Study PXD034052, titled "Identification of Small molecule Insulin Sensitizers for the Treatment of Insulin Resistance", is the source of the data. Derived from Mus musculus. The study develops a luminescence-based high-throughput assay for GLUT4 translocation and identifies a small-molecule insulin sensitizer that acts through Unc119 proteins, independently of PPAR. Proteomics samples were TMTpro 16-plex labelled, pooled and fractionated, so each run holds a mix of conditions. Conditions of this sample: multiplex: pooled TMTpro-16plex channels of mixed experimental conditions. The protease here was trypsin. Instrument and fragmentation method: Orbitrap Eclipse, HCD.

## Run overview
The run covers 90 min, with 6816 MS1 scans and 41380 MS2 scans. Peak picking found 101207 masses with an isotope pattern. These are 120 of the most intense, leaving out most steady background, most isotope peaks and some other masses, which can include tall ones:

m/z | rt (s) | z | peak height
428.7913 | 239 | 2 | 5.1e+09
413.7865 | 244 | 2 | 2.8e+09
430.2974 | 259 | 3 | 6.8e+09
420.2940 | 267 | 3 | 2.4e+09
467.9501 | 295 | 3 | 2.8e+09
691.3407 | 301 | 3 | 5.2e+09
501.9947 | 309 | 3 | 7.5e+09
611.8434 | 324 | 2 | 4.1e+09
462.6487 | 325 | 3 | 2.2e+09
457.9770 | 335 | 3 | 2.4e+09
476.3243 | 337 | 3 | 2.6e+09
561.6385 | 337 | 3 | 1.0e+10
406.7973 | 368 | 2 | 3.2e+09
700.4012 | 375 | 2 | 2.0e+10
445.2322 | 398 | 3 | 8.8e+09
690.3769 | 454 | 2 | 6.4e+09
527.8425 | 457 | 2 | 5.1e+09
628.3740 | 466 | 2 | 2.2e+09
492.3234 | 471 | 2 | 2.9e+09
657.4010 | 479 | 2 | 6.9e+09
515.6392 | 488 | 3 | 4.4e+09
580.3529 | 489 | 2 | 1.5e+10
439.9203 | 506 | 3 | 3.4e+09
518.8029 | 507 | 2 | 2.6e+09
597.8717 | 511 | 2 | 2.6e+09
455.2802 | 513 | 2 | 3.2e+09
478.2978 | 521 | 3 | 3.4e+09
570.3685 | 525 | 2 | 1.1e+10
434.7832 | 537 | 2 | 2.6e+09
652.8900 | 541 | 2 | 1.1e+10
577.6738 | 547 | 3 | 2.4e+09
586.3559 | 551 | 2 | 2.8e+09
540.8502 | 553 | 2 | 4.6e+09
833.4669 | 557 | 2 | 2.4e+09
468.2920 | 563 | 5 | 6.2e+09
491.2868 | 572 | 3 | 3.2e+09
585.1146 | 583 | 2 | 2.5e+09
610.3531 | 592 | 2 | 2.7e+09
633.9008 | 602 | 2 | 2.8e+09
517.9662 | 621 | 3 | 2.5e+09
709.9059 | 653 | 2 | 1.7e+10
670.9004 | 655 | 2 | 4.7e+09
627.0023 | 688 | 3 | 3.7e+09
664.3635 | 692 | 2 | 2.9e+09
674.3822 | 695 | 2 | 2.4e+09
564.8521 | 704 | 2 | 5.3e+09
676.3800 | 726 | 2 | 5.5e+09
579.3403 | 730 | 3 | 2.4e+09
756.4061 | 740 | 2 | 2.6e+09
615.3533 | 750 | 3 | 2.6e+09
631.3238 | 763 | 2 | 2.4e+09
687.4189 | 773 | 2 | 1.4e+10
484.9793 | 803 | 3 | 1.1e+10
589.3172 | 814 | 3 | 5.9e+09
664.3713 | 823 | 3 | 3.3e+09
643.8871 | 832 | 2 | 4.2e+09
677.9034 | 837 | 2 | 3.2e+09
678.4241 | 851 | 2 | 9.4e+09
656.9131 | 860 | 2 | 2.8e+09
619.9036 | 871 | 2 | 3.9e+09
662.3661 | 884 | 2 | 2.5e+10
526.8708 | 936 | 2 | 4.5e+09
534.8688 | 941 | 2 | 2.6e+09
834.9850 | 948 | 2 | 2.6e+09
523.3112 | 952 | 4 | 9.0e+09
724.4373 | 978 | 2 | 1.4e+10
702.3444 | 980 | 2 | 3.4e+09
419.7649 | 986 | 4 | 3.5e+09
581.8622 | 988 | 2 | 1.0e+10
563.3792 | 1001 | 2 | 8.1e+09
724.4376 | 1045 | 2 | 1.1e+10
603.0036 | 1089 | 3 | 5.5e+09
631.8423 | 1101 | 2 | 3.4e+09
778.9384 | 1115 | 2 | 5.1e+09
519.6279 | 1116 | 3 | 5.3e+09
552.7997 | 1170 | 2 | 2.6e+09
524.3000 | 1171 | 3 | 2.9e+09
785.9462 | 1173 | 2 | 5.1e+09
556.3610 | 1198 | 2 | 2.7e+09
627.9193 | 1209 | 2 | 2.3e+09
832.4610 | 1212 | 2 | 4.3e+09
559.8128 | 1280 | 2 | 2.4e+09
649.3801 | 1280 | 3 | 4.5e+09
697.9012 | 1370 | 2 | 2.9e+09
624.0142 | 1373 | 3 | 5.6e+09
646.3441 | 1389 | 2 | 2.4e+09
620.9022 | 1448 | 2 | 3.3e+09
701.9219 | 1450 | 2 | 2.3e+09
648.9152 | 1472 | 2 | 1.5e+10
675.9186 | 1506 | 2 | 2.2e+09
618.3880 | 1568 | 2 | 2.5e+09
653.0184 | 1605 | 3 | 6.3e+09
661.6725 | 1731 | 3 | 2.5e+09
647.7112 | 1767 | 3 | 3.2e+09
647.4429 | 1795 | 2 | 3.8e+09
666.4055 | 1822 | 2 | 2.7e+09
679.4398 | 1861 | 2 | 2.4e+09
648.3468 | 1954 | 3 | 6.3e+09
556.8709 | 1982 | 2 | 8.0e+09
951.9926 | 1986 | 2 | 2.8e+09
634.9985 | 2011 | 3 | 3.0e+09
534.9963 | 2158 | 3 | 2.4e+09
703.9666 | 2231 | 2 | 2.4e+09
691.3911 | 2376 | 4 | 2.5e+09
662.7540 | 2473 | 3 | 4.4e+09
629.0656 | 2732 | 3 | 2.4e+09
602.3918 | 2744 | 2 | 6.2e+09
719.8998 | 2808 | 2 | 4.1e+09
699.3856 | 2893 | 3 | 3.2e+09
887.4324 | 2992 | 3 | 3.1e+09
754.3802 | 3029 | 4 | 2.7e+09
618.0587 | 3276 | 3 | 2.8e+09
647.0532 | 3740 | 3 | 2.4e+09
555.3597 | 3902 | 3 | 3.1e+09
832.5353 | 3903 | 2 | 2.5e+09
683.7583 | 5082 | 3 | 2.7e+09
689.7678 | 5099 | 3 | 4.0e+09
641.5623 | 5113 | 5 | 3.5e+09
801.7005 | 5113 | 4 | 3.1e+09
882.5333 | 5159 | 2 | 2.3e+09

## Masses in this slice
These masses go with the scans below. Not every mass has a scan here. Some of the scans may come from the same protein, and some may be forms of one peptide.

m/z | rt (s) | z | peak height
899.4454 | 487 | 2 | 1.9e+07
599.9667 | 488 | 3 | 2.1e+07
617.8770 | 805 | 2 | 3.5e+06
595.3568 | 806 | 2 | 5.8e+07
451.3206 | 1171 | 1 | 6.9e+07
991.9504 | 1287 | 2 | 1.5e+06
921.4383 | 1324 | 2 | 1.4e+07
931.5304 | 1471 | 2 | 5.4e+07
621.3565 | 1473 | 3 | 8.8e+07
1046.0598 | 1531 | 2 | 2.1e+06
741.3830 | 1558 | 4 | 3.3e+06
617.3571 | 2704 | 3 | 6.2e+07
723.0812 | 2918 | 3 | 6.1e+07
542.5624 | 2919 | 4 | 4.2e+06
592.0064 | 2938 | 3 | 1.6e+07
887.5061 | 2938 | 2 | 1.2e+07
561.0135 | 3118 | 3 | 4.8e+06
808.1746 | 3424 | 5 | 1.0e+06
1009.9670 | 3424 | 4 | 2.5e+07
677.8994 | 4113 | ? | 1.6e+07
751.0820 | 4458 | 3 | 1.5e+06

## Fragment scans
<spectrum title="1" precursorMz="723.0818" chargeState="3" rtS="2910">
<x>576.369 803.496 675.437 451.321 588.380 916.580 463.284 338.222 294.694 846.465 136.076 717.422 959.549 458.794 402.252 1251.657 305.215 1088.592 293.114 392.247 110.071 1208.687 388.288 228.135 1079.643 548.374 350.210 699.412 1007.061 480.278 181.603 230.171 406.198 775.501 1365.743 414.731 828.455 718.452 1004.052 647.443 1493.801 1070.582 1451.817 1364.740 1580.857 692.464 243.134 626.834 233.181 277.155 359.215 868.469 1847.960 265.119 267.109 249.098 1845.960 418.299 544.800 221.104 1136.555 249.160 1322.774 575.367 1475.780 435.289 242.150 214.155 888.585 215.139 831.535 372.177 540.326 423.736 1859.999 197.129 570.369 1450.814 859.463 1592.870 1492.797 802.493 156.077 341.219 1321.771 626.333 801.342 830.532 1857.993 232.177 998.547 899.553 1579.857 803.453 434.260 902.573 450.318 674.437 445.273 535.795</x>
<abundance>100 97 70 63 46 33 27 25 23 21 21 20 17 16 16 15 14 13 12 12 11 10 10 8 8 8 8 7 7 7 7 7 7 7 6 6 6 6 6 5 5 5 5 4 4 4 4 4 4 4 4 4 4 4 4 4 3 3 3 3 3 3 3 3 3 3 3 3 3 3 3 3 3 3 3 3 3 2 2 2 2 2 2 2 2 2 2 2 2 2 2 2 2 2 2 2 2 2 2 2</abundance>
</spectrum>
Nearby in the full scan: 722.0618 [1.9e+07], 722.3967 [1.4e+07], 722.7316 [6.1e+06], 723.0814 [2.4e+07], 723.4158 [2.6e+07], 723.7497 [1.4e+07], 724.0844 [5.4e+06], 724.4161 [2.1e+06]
Putative peptide: (tmtpro)-SALVQIYELEEHK(tmtpro) [near certain]
Assigned peaks: immonium H = 110.071, immonium Y = 136.076, int. QI-CO = 214.155, int. EL-CO = 215.139, int. VQ = 228.135, int. QI = 242.150, int. EL = 243.134, int. EH-H2O = 249.098, int. IY-CO = 249.160, int. YE-CO = 265.119, int. EH = 267.109, int. IY = 277.155, int. YE = 293.114, y2++ = 294.694, intact tag = 305.215, int. LVQ = 341.219, y3-H2O++ = 350.210, y3++ = 359.215, int. ELE = 372.177, b1 = 392.247, int. IYE = 406.198, y4-H2O++ = 414.731, y4++ = 423.736, a2 = 435.289, b2-H2O = 445.273, y1 = 451.321, b2 = 463.284, y5++ = 480.278, y6-H2O++ = 535.795, y6++ = 544.800, a3 = 548.374, y2-H2O = 570.369, b3 = 576.369, y2 = 588.380, y7++ = 626.333, a4 = 647.443, b4 = 675.437, y3-H2O = 699.412, y3 = 717.422, a5 = 775.501, b5 = 803.496, y4-H2O = 828.455, y4 = 846.465, a6 = 888.585, b6-NH3 = 899.553, b6 = 916.580, y5 = 959.549, y6-H2O = 1070.582, b7 = 1079.643, y6 = 1088.592, b8 = 1208.687, y7 = 1251.657, b9 = 1321.771, b9 iso1 = 1322.774, y8 = 1364.740, y8 iso1 = 1365.743, b10 = 1450.814, y9-NH3 = 1475.780, y9 = 1492.797, b11 = 1579.857

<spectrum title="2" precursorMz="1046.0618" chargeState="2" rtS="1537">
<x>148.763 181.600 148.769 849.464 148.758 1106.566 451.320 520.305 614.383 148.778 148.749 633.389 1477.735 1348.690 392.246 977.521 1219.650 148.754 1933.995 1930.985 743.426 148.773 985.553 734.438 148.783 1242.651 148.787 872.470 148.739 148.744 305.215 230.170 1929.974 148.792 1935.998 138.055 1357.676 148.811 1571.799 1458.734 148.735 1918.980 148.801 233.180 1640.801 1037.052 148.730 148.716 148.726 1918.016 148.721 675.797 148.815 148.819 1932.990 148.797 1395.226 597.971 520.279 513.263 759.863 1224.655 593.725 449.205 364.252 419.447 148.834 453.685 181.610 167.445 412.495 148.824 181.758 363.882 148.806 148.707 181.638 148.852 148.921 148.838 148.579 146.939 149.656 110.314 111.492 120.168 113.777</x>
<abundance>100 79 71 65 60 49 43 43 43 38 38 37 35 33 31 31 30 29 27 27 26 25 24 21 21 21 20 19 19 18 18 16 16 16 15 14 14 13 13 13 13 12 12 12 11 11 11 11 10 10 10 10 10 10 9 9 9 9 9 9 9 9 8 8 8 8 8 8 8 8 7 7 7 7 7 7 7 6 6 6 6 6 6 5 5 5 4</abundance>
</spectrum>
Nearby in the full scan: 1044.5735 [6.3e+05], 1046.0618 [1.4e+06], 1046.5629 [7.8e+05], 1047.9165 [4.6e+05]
Putative peptide: (tmtpro)-SQLTDQELEEYK(tmtpro) [near certain]
Assigned peaks: intact tag = 305.215, a1 = 364.252, b1 = 392.246, y1 = 451.320, b2 = 520.305, y2 = 614.383, b3 = 633.389, b4 = 734.438, y3 = 743.426, b5 = 849.464, y4 = 872.470, b6 = 977.521, y5 = 985.553, precursor-H2O++ = 1037.052, b7 = 1106.566, b8 = 1219.650, y7-H2O = 1224.655, y7 = 1242.651, b9 = 1348.690, y8 = 1357.676, y9 = 1458.734, b10 = 1477.735, y10 = 1571.799, b11 = 1640.801

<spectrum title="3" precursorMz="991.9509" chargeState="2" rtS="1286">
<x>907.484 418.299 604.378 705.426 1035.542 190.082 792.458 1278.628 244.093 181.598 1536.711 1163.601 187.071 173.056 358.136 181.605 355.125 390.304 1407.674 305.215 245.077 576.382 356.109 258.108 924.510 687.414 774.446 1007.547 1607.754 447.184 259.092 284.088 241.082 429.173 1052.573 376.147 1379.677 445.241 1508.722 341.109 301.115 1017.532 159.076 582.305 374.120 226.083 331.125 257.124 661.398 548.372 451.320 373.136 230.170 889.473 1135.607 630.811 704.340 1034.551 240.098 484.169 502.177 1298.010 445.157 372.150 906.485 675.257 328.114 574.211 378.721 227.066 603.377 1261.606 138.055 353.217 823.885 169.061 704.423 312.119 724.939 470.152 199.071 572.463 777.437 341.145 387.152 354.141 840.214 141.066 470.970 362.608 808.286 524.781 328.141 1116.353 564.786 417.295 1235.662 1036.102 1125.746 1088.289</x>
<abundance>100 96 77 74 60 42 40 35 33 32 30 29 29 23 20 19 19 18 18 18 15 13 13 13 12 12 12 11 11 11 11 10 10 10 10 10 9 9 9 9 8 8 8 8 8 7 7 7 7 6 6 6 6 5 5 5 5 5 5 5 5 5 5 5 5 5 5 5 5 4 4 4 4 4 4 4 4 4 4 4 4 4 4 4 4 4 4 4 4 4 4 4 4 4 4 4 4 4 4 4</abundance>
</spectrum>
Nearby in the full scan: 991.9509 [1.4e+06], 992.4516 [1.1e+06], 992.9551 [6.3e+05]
Putative peptide: unknown

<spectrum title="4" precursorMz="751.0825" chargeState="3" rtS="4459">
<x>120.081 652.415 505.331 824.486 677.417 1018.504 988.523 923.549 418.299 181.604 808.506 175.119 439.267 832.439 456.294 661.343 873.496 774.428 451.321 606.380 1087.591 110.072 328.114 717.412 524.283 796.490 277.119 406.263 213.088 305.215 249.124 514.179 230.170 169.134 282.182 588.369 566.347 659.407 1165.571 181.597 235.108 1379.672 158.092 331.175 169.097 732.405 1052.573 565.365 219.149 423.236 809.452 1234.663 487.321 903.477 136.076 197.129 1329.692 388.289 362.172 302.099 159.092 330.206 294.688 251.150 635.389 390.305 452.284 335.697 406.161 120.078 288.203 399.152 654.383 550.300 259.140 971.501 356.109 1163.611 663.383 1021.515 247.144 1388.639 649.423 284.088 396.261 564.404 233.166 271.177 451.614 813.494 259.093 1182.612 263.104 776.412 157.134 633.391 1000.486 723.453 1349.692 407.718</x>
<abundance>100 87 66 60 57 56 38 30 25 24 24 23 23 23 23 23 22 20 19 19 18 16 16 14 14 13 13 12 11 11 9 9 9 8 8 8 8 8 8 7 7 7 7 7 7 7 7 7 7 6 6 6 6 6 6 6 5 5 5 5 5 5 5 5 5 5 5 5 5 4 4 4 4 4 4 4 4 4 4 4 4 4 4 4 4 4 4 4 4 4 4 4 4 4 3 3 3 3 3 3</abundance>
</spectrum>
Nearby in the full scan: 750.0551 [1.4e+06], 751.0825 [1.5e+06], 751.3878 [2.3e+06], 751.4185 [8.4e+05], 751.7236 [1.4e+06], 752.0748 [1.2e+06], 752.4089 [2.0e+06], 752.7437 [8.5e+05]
Putative peptide: (tmtpro)-TVTAFVFEEDGVPVPALR [near certain]
Assigned peaks: immonium F = 120.081, y1-NH3 = 158.092, int. PA = 169.097, int. VP-CO = 169.134, y1 = 175.119, int. VP = 197.129, int. FV-CO = 219.149, int. FV = 247.144, int. FE-CO = 249.124, int. EE = 259.093, y2-NH3 = 271.177, int. FE = 277.119, int. PAL = 282.182, int. EDG-H2O = 284.088, y2 = 288.203, int. EDG = 302.099, intact tag = 305.215, int. FEE = 406.161, b1 = 406.263, y4-NH3 = 439.267, y4 = 456.294, b2-H2O = 487.321, b2 = 505.331, b3-H2O = 588.369, b3 = 606.380, y6-NH3 = 635.389, a4 = 649.423, y6 = 652.415, b4-H2O = 659.407, b4 = 677.417, a5 = 796.490, y8 = 808.506, b5 = 824.486, b6 = 923.549, y10 = 1052.573, y11-H2O = 1163.611

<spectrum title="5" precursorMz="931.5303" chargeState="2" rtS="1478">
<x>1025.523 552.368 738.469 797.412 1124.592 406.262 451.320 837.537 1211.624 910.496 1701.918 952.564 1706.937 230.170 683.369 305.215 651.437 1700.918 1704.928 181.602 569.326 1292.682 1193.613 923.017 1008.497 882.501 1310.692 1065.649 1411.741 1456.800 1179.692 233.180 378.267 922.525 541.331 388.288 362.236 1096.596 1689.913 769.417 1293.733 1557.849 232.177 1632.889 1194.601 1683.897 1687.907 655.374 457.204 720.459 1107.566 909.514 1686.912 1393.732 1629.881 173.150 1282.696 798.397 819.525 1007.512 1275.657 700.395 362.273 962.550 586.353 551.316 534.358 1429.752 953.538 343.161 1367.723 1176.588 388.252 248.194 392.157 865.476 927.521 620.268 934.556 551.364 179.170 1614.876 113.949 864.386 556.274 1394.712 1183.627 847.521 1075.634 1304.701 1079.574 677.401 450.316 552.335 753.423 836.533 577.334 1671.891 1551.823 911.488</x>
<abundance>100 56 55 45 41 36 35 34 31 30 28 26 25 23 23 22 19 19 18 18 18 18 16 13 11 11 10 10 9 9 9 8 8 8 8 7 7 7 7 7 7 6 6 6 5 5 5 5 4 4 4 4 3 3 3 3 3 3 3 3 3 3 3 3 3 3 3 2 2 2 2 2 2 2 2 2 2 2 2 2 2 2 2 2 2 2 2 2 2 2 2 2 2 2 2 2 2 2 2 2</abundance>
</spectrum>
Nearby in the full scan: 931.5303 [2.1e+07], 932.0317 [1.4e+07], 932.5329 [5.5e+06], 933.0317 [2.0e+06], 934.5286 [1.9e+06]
Putative peptide: (tmtpro)-TYNNLDVSVTK(tmtpro) [near certain]
Assigned peaks: intact tag = 305.215, int. NLD = 343.161, a1 = 378.267, int. YNN = 392.157, b1 = 406.262, y1 = 451.320, int. NNLD = 457.204, y2-H2O = 534.358, a2 = 541.331, b2-H2O = 551.316, y2 = 552.368, b2 = 569.326, y3 = 651.437, a3 = 655.374, b3 = 683.369, y4-H2O = 720.459, y4 = 738.469, a4 = 769.417, b4 = 797.412, y5-H2O = 819.525, y5 = 837.537, a5 = 882.501, b5 = 910.496, precursor-H2O++ = 922.525, precursor-NH3++ = 923.017, y6-H2O = 934.556, y6 = 952.564, b6-H2O = 1007.512, b6-NH3 = 1008.497, b6 = 1025.523, y7 = 1065.649, a7 = 1096.596, b7-NH3 = 1107.566, b7 = 1124.592, y8 = 1179.692, a8 = 1183.627, b8-H2O = 1193.613, b8-NH3 = 1194.601, b8 = 1211.624, a9 = 1282.696, b9-H2O = 1292.682, y9 = 1293.733, b9 = 1310.692, b10-H2O = 1393.732, b10-NH3 = 1394.712, b10 = 1411.741, y10 = 1456.800

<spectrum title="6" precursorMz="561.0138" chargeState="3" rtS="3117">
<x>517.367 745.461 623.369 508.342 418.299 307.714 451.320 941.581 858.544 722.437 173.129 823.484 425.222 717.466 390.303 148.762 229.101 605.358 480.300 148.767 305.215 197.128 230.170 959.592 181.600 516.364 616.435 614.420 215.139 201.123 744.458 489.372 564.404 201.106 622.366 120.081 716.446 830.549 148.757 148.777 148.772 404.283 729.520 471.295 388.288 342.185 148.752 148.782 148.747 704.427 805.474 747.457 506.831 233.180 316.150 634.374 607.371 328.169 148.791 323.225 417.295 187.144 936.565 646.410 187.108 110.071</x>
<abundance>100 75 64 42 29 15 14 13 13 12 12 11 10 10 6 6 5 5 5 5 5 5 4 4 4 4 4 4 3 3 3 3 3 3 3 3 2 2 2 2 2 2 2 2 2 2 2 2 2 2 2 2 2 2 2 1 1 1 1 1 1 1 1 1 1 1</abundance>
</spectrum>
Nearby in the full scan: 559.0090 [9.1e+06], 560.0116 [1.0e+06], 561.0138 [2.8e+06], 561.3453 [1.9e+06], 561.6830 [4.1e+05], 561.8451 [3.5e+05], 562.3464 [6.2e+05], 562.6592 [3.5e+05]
Putative peptide: (tmtpro)-IVPMITVDGK(tmtpro) [near certain]
Assigned peaks: int. TV-CO = 173.129, int. IT-CO = 187.144, int. VP = 197.128, int. PM-CO = 201.106, int. TV = 201.123, int. IT = 215.139, int. PM = 229.101, intact tag = 305.215, int. TVD = 316.150, int. VPM = 328.169, int. PMI = 342.185, a1 = 390.303, b1 = 418.299, y1 = 451.320, a2 = 489.372, y2 = 508.342, b2 = 517.367, y3-H2O = 605.358, b3 = 614.420, y3 = 623.369, y4-H2O = 704.427, a4 = 717.466, y4 = 722.437, b4 = 745.461, y5-H2O = 805.474, y5 = 823.484, a5 = 830.549, b5 = 858.544, y6 = 936.565, b6-H2O = 941.581, b6 = 959.592

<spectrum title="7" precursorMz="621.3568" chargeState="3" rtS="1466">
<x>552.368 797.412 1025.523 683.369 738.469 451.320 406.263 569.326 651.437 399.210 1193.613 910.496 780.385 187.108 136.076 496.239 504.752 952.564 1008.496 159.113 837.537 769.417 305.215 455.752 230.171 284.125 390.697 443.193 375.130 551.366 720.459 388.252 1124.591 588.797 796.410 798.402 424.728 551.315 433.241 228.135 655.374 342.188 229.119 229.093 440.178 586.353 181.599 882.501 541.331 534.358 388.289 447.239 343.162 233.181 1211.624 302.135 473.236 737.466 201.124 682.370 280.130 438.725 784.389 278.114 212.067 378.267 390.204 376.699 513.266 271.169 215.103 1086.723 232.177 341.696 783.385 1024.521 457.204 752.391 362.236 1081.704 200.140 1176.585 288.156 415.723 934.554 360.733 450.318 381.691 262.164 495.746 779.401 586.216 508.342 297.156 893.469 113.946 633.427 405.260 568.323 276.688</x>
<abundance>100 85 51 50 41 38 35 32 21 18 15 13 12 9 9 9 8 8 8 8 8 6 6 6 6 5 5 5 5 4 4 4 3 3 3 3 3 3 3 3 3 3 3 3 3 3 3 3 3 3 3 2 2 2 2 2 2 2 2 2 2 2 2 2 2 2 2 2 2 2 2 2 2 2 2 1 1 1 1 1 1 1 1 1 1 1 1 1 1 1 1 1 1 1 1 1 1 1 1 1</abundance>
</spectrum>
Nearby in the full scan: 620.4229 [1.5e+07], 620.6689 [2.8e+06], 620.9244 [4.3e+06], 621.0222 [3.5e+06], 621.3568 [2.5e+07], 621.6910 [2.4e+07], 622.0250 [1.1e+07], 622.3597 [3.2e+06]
The same neutral mass as scan 5, in a different charge state and at about the same time. The peaks in common include that scan's b7, b8, y1, y2, y3, y4, y5 and y6.
Putative peptide: (tmtpro)-TYNNLDVSVTK(tmtpro) [near certain]
Assigned peaks: immonium Y = 136.076, int. VS-CO = 159.113, int. VS = 187.108, int. NL-CO = 200.140, int. VT = 201.124, int. DV = 215.103, int. NL = 228.135, int. NN = 229.093, int. LD = 229.119, y2++ = 276.688, int. YN = 278.114, int. DVS-H2O = 284.125, int. SVT = 288.156, int. DVS = 302.135, intact tag = 305.215, int. NLD = 343.162, y4-H2O++ = 360.733, a1 = 378.267, b1 = 406.263, y1 = 451.320, int. NNLD = 457.204, y2-H2O = 534.358, a2 = 541.331, b2-H2O = 551.315, y2 = 552.368, b2 = 569.326, y3-H2O = 633.427, y3 = 651.437, a3 = 655.374, b3 = 683.369, y4-H2O = 720.459, y4 = 738.469, a4 = 769.417, b4-H2O = 779.401, b4-NH3 = 780.385, b4 = 797.412, y5 = 837.537, a5 = 882.501, b5-NH3 = 893.469, b5 = 910.496, y6-H2O = 934.554, y6 = 952.564, b6-NH3 = 1008.496, b6 = 1025.523, b7 = 1124.591, b8-H2O = 1193.613, b8 = 1211.624

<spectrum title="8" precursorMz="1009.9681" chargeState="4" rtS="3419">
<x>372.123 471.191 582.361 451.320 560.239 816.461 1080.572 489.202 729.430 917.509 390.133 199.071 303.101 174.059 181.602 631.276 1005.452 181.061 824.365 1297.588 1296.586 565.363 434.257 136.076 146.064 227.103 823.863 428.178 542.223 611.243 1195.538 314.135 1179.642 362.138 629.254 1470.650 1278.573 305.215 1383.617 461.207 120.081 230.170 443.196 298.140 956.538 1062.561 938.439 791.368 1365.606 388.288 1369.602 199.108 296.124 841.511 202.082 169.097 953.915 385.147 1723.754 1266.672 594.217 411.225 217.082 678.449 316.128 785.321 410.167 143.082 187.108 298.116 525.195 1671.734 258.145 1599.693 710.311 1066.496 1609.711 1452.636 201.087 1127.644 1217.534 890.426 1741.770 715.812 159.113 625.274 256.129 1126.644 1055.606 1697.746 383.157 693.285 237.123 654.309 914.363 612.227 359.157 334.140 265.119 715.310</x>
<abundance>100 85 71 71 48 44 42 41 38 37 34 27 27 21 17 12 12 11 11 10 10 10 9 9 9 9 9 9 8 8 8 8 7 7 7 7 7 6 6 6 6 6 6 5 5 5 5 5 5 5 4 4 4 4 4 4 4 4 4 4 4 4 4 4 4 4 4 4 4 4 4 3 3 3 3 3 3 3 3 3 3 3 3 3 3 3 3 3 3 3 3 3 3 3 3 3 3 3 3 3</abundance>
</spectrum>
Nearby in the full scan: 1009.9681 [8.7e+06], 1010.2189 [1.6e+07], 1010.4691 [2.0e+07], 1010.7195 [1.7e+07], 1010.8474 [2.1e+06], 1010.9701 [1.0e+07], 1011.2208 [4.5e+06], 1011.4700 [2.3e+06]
Putative peptide: (ac)-MESVAAESSPALENEHFQETPESNNSVYTSFMK(tmtpro) [very likely]
Assigned peaks: immonium F = 120.081, immonium Y = 136.076, int. AA = 143.082, a1 = 146.064, int. SV-CO = 159.113, int. PA = 169.097, b1 = 174.059, int. SV = 187.108, int. ES-H2O = 199.071, int. TP = 199.108, int. AE = 201.087, int. SN = 202.082, int. ES = 217.082, int. PE = 227.103, int. YT-CO = 237.123, int. SPA = 256.129, int. SVA = 258.145, int. YT = 265.119, int. PES-H2O = 296.124, int. SNN-H2O = 298.116, b2 = 303.101, intact tag = 305.215, int. PES = 314.135, int. SNN = 316.128, int. QET = 359.157, a3 = 362.138, b3-H2O = 372.123, b3 = 390.133, int. PALE = 411.225, int. PESN = 428.178, y1 = 451.320, a4 = 461.207, b4-H2O = 471.191, b4 = 489.202, b5-H2O = 542.223, b5 = 560.239, y2 = 582.361, int. PESNNS = 629.254, b6 = 631.276, int. PALENE = 654.309, y3 = 729.430, y4 = 816.461, y5 = 917.509, y6-H2O = 1062.561, y6 = 1080.572, y7 = 1179.642, y8 = 1266.672

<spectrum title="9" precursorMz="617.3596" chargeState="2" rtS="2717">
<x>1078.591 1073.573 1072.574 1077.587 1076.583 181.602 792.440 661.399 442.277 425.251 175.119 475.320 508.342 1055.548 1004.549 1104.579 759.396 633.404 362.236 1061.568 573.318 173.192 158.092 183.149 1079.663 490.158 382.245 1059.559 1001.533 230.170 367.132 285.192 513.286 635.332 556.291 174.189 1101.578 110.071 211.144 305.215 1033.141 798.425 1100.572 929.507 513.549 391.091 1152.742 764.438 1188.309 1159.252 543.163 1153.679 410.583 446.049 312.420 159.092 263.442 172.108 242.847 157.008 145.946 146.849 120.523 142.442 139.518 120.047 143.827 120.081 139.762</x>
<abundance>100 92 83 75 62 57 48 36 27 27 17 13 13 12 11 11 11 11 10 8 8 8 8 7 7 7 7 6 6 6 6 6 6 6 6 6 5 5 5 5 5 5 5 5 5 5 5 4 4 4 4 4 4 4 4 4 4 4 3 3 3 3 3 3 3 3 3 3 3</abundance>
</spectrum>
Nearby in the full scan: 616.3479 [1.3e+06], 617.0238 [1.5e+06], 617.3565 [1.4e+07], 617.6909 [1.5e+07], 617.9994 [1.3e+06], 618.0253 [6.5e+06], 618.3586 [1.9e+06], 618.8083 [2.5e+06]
Putative peptide: (tmtpro)-GLWMPLGR [likely]
Assigned peaks: y1-NH3 = 158.092, immonium W = 159.092, y1 = 175.119, intact tag = 305.215, b1 = 362.236, y4-NH3 = 425.251, y4 = 442.277, b2 = 475.320, y5-NH3 = 556.291, y5 = 573.318, a3 = 633.404, b3 = 661.399, y6 = 759.396, b4 = 792.440

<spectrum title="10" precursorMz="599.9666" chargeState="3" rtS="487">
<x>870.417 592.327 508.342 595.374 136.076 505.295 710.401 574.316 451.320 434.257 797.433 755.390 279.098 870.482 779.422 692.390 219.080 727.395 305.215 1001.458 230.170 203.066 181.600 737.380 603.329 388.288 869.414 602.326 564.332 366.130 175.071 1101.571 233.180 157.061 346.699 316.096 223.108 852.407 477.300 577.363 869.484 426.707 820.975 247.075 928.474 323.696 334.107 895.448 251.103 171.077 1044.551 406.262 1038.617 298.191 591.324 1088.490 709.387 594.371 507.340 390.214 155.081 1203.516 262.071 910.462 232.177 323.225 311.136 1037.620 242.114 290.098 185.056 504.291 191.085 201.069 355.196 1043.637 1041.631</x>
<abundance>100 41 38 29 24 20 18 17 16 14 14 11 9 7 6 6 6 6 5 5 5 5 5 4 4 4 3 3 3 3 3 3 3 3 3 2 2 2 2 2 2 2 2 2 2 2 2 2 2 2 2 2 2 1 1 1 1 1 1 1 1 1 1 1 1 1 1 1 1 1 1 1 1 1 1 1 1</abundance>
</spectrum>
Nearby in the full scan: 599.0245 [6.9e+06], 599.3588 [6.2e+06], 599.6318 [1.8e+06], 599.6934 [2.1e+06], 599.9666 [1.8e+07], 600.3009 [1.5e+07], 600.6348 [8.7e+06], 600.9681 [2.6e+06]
Putative peptide: (tmtpro)-EASYDMSDSGK(tmtpro) [near certain]
Assigned peaks: immonium Y = 136.076, int. SD-CO = 175.071, int. SD-H2O = 185.056, int. MS-CO = 191.085, int. MS-H2O = 201.069, int. SD = 203.066, int. MS = 219.080, int. SY-CO = 223.108, int. DM = 247.075, int. SY = 251.103, int. YD = 279.098, int. SDS = 290.098, y3++ = 298.191, intact tag = 305.215, int. DMS-H2O = 316.096, int. DMS = 334.107, y4-H2O++ = 346.699, int. SYD = 366.130, y5-H2O++ = 390.214, a1 = 406.262, b1 = 434.257, y1 = 451.320, a2 = 477.300, b2 = 505.295, y2 = 508.342, a3 = 564.332, b3-H2O = 574.316, y3-H2O = 577.363, b3 = 592.327, y3 = 595.374, y4-H2O = 692.390, y4 = 710.401, a4 = 727.395, b4-H2O = 737.380, b4 = 755.390, y5-H2O = 779.422, y5 = 797.433, b5-H2O = 852.407, b5 = 870.417, y6-H2O = 910.462, y6 = 928.474, b6 = 1001.458, b7 = 1088.490, b8 = 1203.516

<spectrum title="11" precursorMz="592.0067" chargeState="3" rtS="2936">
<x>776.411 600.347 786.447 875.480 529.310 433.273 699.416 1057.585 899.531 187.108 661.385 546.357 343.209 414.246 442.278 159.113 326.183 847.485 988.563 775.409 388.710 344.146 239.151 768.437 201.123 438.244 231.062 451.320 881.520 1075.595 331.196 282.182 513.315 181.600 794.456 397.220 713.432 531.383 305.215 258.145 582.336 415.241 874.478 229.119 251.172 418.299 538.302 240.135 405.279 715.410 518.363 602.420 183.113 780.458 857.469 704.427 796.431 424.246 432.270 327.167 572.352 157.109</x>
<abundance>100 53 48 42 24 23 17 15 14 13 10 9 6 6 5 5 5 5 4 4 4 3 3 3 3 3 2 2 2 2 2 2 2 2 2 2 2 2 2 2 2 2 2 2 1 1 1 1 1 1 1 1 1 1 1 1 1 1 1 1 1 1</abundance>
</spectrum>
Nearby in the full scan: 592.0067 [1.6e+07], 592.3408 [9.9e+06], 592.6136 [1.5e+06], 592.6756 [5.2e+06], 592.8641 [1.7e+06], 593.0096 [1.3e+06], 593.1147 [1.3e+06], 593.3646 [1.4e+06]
Putative peptide: (tmtpro)-QIDDVLSVASVRPA [near certain]
Assigned peaks: int. LS-H2O = 183.113, y2 = 187.108, int. LS = 201.123, int. ID = 229.119, int. DD = 231.062, int. SVA-H2O = 240.135, int. SVA = 258.145, intact tag = 305.215, y3-NH3 = 326.183, y3 = 343.209, int. IDD = 344.146, a1 = 405.279, int. ASVR = 414.246, b1 = 433.273, y4 = 442.278, a2 = 518.363, y5 = 529.310, b2 = 546.357, y6-H2O = 582.336, y6 = 600.347, b3 = 661.385, y7 = 699.416, y8-H2O = 768.437, b4 = 776.411, y8 = 786.447, b12++ = 794.456, a5 = 847.485, b5-H2O = 857.469, b5 = 875.480, y9-H2O = 881.520, y9 = 899.531, b6 = 988.563, b7-H2O = 1057.585, b7 = 1075.595

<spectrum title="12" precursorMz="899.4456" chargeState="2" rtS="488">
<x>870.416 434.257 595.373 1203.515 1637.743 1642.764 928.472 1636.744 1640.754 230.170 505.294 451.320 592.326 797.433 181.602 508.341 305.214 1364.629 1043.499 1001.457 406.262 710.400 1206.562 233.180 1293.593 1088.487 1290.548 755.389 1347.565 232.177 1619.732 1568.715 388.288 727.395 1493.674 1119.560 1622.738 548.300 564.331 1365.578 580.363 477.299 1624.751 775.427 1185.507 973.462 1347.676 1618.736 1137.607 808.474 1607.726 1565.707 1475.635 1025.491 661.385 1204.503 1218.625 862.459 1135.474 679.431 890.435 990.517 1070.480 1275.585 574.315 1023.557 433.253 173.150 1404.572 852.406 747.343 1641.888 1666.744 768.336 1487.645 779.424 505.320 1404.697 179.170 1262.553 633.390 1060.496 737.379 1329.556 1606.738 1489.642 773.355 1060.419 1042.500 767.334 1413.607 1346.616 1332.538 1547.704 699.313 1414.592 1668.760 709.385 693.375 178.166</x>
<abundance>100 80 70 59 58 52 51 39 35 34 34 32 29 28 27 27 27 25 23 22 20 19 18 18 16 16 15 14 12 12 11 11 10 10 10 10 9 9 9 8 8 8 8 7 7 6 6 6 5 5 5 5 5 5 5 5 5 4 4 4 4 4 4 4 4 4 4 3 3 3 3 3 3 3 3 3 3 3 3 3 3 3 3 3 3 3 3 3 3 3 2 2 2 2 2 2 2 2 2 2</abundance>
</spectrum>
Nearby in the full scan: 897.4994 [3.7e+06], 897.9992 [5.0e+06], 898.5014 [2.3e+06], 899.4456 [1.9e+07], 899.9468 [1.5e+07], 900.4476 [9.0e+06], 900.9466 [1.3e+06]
Same neutral mass as scan 10, at another charge and at about the same time. Recurring here: that scan's b7, b8, y1, y2, y3, y4, y5 and y6.
Putative peptide: (tmtpro)-EASYDMSDSGK(tmtpro) [near certain]
Assigned peaks: intact tag = 305.214, a1 = 406.262, b1 = 434.257, y1 = 451.320, a2 = 477.299, b2 = 505.294, y2 = 508.341, a3 = 564.331, b3-H2O = 574.315, b3 = 592.326, y3 = 595.373, y4-NH3 = 693.375, y4 = 710.400, a4 = 727.395, b4-H2O = 737.379, b4 = 755.389, y5-H2O = 779.424, y5 = 797.433, b5-H2O = 852.406, b5 = 870.416, precursor-H2O++ = 890.435, y6 = 928.472, a6 = 973.462, b6 = 1001.457, y7-H2O = 1025.491, y7 = 1043.499, a7 = 1060.496, b7-H2O = 1070.480, b7 = 1088.487, b8-H2O = 1185.507, b8 = 1203.515, y8 = 1206.562, a9 = 1262.553, y9-H2O = 1275.585, b9 = 1290.548, y9 = 1293.593, b10-H2O = 1329.556, y10-H2O = 1346.616, b10 = 1347.565, y10 = 1364.629

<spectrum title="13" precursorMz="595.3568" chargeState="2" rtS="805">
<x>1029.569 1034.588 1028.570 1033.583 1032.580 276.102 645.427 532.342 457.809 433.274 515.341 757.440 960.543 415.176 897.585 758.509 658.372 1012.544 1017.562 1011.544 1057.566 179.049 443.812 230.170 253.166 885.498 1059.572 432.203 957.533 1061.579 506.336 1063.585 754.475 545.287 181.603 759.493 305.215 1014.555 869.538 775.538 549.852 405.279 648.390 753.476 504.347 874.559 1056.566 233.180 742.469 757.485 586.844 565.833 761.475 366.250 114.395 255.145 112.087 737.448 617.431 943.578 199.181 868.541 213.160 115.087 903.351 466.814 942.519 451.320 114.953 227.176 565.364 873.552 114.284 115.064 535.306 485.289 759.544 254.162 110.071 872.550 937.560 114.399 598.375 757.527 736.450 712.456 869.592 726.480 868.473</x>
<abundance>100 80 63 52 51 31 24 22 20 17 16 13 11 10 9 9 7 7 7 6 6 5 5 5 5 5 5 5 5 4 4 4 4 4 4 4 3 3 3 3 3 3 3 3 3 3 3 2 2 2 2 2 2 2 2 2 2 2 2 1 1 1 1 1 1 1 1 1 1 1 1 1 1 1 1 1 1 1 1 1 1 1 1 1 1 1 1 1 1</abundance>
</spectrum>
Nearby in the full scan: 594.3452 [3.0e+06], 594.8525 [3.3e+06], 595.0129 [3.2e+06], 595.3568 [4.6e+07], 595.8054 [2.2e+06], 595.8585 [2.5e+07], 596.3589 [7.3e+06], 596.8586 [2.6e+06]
Putative peptide: (tmtpro)-QVLIRPC(cam) [near certain]
Assigned peaks: immonium R-NH3 = 112.087, y1 = 179.049, y2 = 276.102, intact tag = 305.215, a1 = 405.279, y3-NH3 = 415.176, y3 = 432.203, b1 = 433.274, b5++ = 457.809, a2 = 504.347, b6++ = 506.336, b2 = 532.342, y4 = 545.287, precursor-NH3++ = 586.844, a3 = 617.431, b3 = 645.427, y5 = 658.372, y6 = 757.440, b4 = 758.509, b5-NH3 = 897.585

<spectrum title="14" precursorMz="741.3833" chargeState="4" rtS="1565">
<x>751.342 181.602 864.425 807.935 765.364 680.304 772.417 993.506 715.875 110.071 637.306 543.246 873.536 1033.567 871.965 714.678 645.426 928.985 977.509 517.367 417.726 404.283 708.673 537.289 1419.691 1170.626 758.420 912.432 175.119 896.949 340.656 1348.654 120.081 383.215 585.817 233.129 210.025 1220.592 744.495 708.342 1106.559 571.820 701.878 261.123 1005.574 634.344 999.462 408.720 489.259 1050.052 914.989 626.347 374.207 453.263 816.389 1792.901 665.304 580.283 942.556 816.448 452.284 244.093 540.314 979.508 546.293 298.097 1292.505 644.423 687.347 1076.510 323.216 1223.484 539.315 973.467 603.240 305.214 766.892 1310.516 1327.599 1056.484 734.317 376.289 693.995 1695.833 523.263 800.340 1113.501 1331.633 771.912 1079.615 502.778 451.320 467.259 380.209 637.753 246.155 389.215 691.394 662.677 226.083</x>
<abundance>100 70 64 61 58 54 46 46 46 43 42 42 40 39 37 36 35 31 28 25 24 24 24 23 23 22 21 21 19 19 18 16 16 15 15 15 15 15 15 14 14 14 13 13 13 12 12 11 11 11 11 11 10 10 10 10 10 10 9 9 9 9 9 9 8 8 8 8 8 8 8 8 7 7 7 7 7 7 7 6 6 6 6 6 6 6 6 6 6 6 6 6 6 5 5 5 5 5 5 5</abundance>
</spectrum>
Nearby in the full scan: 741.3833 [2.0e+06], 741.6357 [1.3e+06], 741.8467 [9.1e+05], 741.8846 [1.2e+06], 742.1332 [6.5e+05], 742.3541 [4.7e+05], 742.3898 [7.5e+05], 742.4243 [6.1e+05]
Putative peptide: (tmtpro)-VLQVEC(cam)HPYLAQNELIAHC(cam)HAR [near certain]
Assigned peaks: immonium H = 110.071, y1 = 175.119, int. NE-H2O = 226.083, int. PY-CO = 233.129, int. NE = 244.093, y2 = 246.155, int. PY = 261.123, int. C(cam)H = 298.097, intact tag = 305.214, y5++ = 340.656, int. PYL = 374.207, a1 = 376.289, y3 = 383.215, b1 = 404.283, y8++ = 489.259, b2 = 517.367, y4 = 543.246, y19++++ = 580.283, b7++ = 585.817, b8++ = 634.344, b3 = 645.426, y5 = 680.304, int. PYLAQN = 687.347, b9++ = 715.875, y6-NH3 = 734.317, b4 = 744.495, y6 = 751.342, y13++ = 766.892, b10++ = 772.417, b11++ = 807.935, y7 = 864.425, b12++ = 871.965, b5 = 873.536, y15++ = 896.949, b13++ = 928.985, y8 = 977.509, b14++ = 993.506, a6 = 1005.574, b6 = 1033.567, b15++ = 1050.052, y9 = 1106.559, b7 = 1170.626, y10 = 1220.592, y11-NH3 = 1331.633, y11 = 1348.654, y12 = 1419.691, y14 = 1695.833, y15 = 1792.901

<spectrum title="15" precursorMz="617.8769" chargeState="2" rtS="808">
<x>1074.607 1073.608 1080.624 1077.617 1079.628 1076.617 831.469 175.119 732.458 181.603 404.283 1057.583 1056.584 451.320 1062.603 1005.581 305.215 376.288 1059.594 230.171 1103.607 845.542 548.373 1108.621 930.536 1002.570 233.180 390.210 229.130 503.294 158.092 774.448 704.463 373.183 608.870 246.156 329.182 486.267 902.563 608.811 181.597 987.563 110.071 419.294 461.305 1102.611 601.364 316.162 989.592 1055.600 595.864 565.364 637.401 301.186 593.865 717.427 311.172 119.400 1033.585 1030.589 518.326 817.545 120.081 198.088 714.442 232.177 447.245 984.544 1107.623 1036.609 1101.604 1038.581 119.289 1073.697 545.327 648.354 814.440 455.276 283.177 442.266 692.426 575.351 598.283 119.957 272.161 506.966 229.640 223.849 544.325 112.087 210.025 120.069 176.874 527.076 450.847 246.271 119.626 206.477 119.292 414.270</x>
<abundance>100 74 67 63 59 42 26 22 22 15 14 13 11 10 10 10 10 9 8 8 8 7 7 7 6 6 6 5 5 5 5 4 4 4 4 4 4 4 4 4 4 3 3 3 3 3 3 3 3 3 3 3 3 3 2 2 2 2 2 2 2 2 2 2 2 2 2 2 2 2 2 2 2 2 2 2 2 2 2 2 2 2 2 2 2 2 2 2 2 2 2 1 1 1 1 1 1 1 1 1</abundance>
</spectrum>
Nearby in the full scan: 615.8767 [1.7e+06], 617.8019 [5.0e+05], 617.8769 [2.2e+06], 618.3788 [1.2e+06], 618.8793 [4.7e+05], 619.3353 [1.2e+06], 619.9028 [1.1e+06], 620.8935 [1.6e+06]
Putative peptide: (tmtpro)-VGGTIIGSAR [near certain]
Assigned peaks: immonium R-NH3 = 112.087, y1-NH3 = 158.092, y1 = 175.119, y2-NH3 = 229.130, y2 = 246.156, intact tag = 305.215, y3-NH3 = 316.162, y4-NH3 = 373.183, a1 = 376.288, y4 = 390.210, b1 = 404.283, b2 = 461.305, y5-NH3 = 486.267, y5 = 503.294, b3 = 518.326, b4-H2O = 601.364, precursor-H2O++ = 608.870, a5 = 704.463, b5-H2O = 714.442, y7 = 717.427, b5 = 732.458, y8 = 774.448, y9-NH3 = 814.440, a6 = 817.545, y9 = 831.469, b6 = 845.542, b7 = 902.563, b8 = 989.592

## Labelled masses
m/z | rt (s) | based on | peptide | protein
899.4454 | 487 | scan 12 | (tmtpro)-EASYDMSDSGK(tmtpro) | Pfkp
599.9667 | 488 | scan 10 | (tmtpro)-EASYDMSDSGK(tmtpro) | Pfkp
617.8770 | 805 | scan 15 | (tmtpro)-VGGTIIGSAR | Pfkp
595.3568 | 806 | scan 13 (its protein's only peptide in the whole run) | (tmtpro)-QVLIRPC(cam) | Rps15a (rests on one peptide)
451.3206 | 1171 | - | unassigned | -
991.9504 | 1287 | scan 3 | unassigned | -
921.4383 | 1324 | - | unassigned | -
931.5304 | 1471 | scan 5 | (tmtpro)-TYNNLDVSVTK(tmtpro) | Prkag1
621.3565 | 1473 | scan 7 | (tmtpro)-TYNNLDVSVTK(tmtpro) | Prkag1
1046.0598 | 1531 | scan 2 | (tmtpro)-SQLTDQELEEYK(tmtpro) | Add2
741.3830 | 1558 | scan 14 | (tmtpro)-VLQVEC(cam)HPYLAQNELIAHC(cam)HAR | Akr1a1
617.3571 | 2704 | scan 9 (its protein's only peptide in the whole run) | (tmtpro)-GLWMPLGR (uncertain) | rp9, if the peptide is right (rests on one peptide)
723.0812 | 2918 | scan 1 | (tmtpro)-SALVQIYELEEHK(tmtpro) | Prkag1
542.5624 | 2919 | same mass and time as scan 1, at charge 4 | (tmtpro)-SALVQIYELEEHK(tmtpro) | Prkag1
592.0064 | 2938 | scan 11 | (tmtpro)-QIDDVLSVASVRPA | Akr1a1
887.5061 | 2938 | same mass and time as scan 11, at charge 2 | (tmtpro)-QIDDVLSVASVRPA | Akr1a1
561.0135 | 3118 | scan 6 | (tmtpro)-IVPMITVDGK(tmtpro) | Akr1a1
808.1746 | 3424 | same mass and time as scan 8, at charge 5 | (ac)-MESVAAESSPALENEHFQETPESNNSVYTSFMK(tmtpro) | Prkag1
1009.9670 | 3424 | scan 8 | (ac)-MESVAAESSPALENEHFQETPESNNSVYTSFMK(tmtpro) | Prkag1
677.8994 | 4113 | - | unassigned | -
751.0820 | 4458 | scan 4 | (tmtpro)-TVTAFVFEEDGVPVPALR | Add2

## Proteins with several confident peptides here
- Scans 1, 5, 7 and 8: 3 peptides of 5'-AMP-activated protein kinase subunit gamma-1 (Prkag1, O54950). These scans cover residues 1-33, 100-112 and 253-263 of its 330 residues.
- Scans 2 and 4: 2 peptides of Beta-adducin (Add2, Q9QYB8). These scans cover residues 403-420 and 558-569 of its 725 residues.
- Scans 6, 11 and 14: 3 peptides of Aldo-keto reductase family 1 member A1 (Akr1a1, Q9JII6). These scans cover residues 168-203 and 299-308 of its 325 residues.
- Scans 10, 12 and 15: 2 peptides of ATP-dependent 6-phosphofructokinase, platelet type (Pfkp, Q9WUA3). These scans cover residues 87-96 and 764-774 of its 784 residues.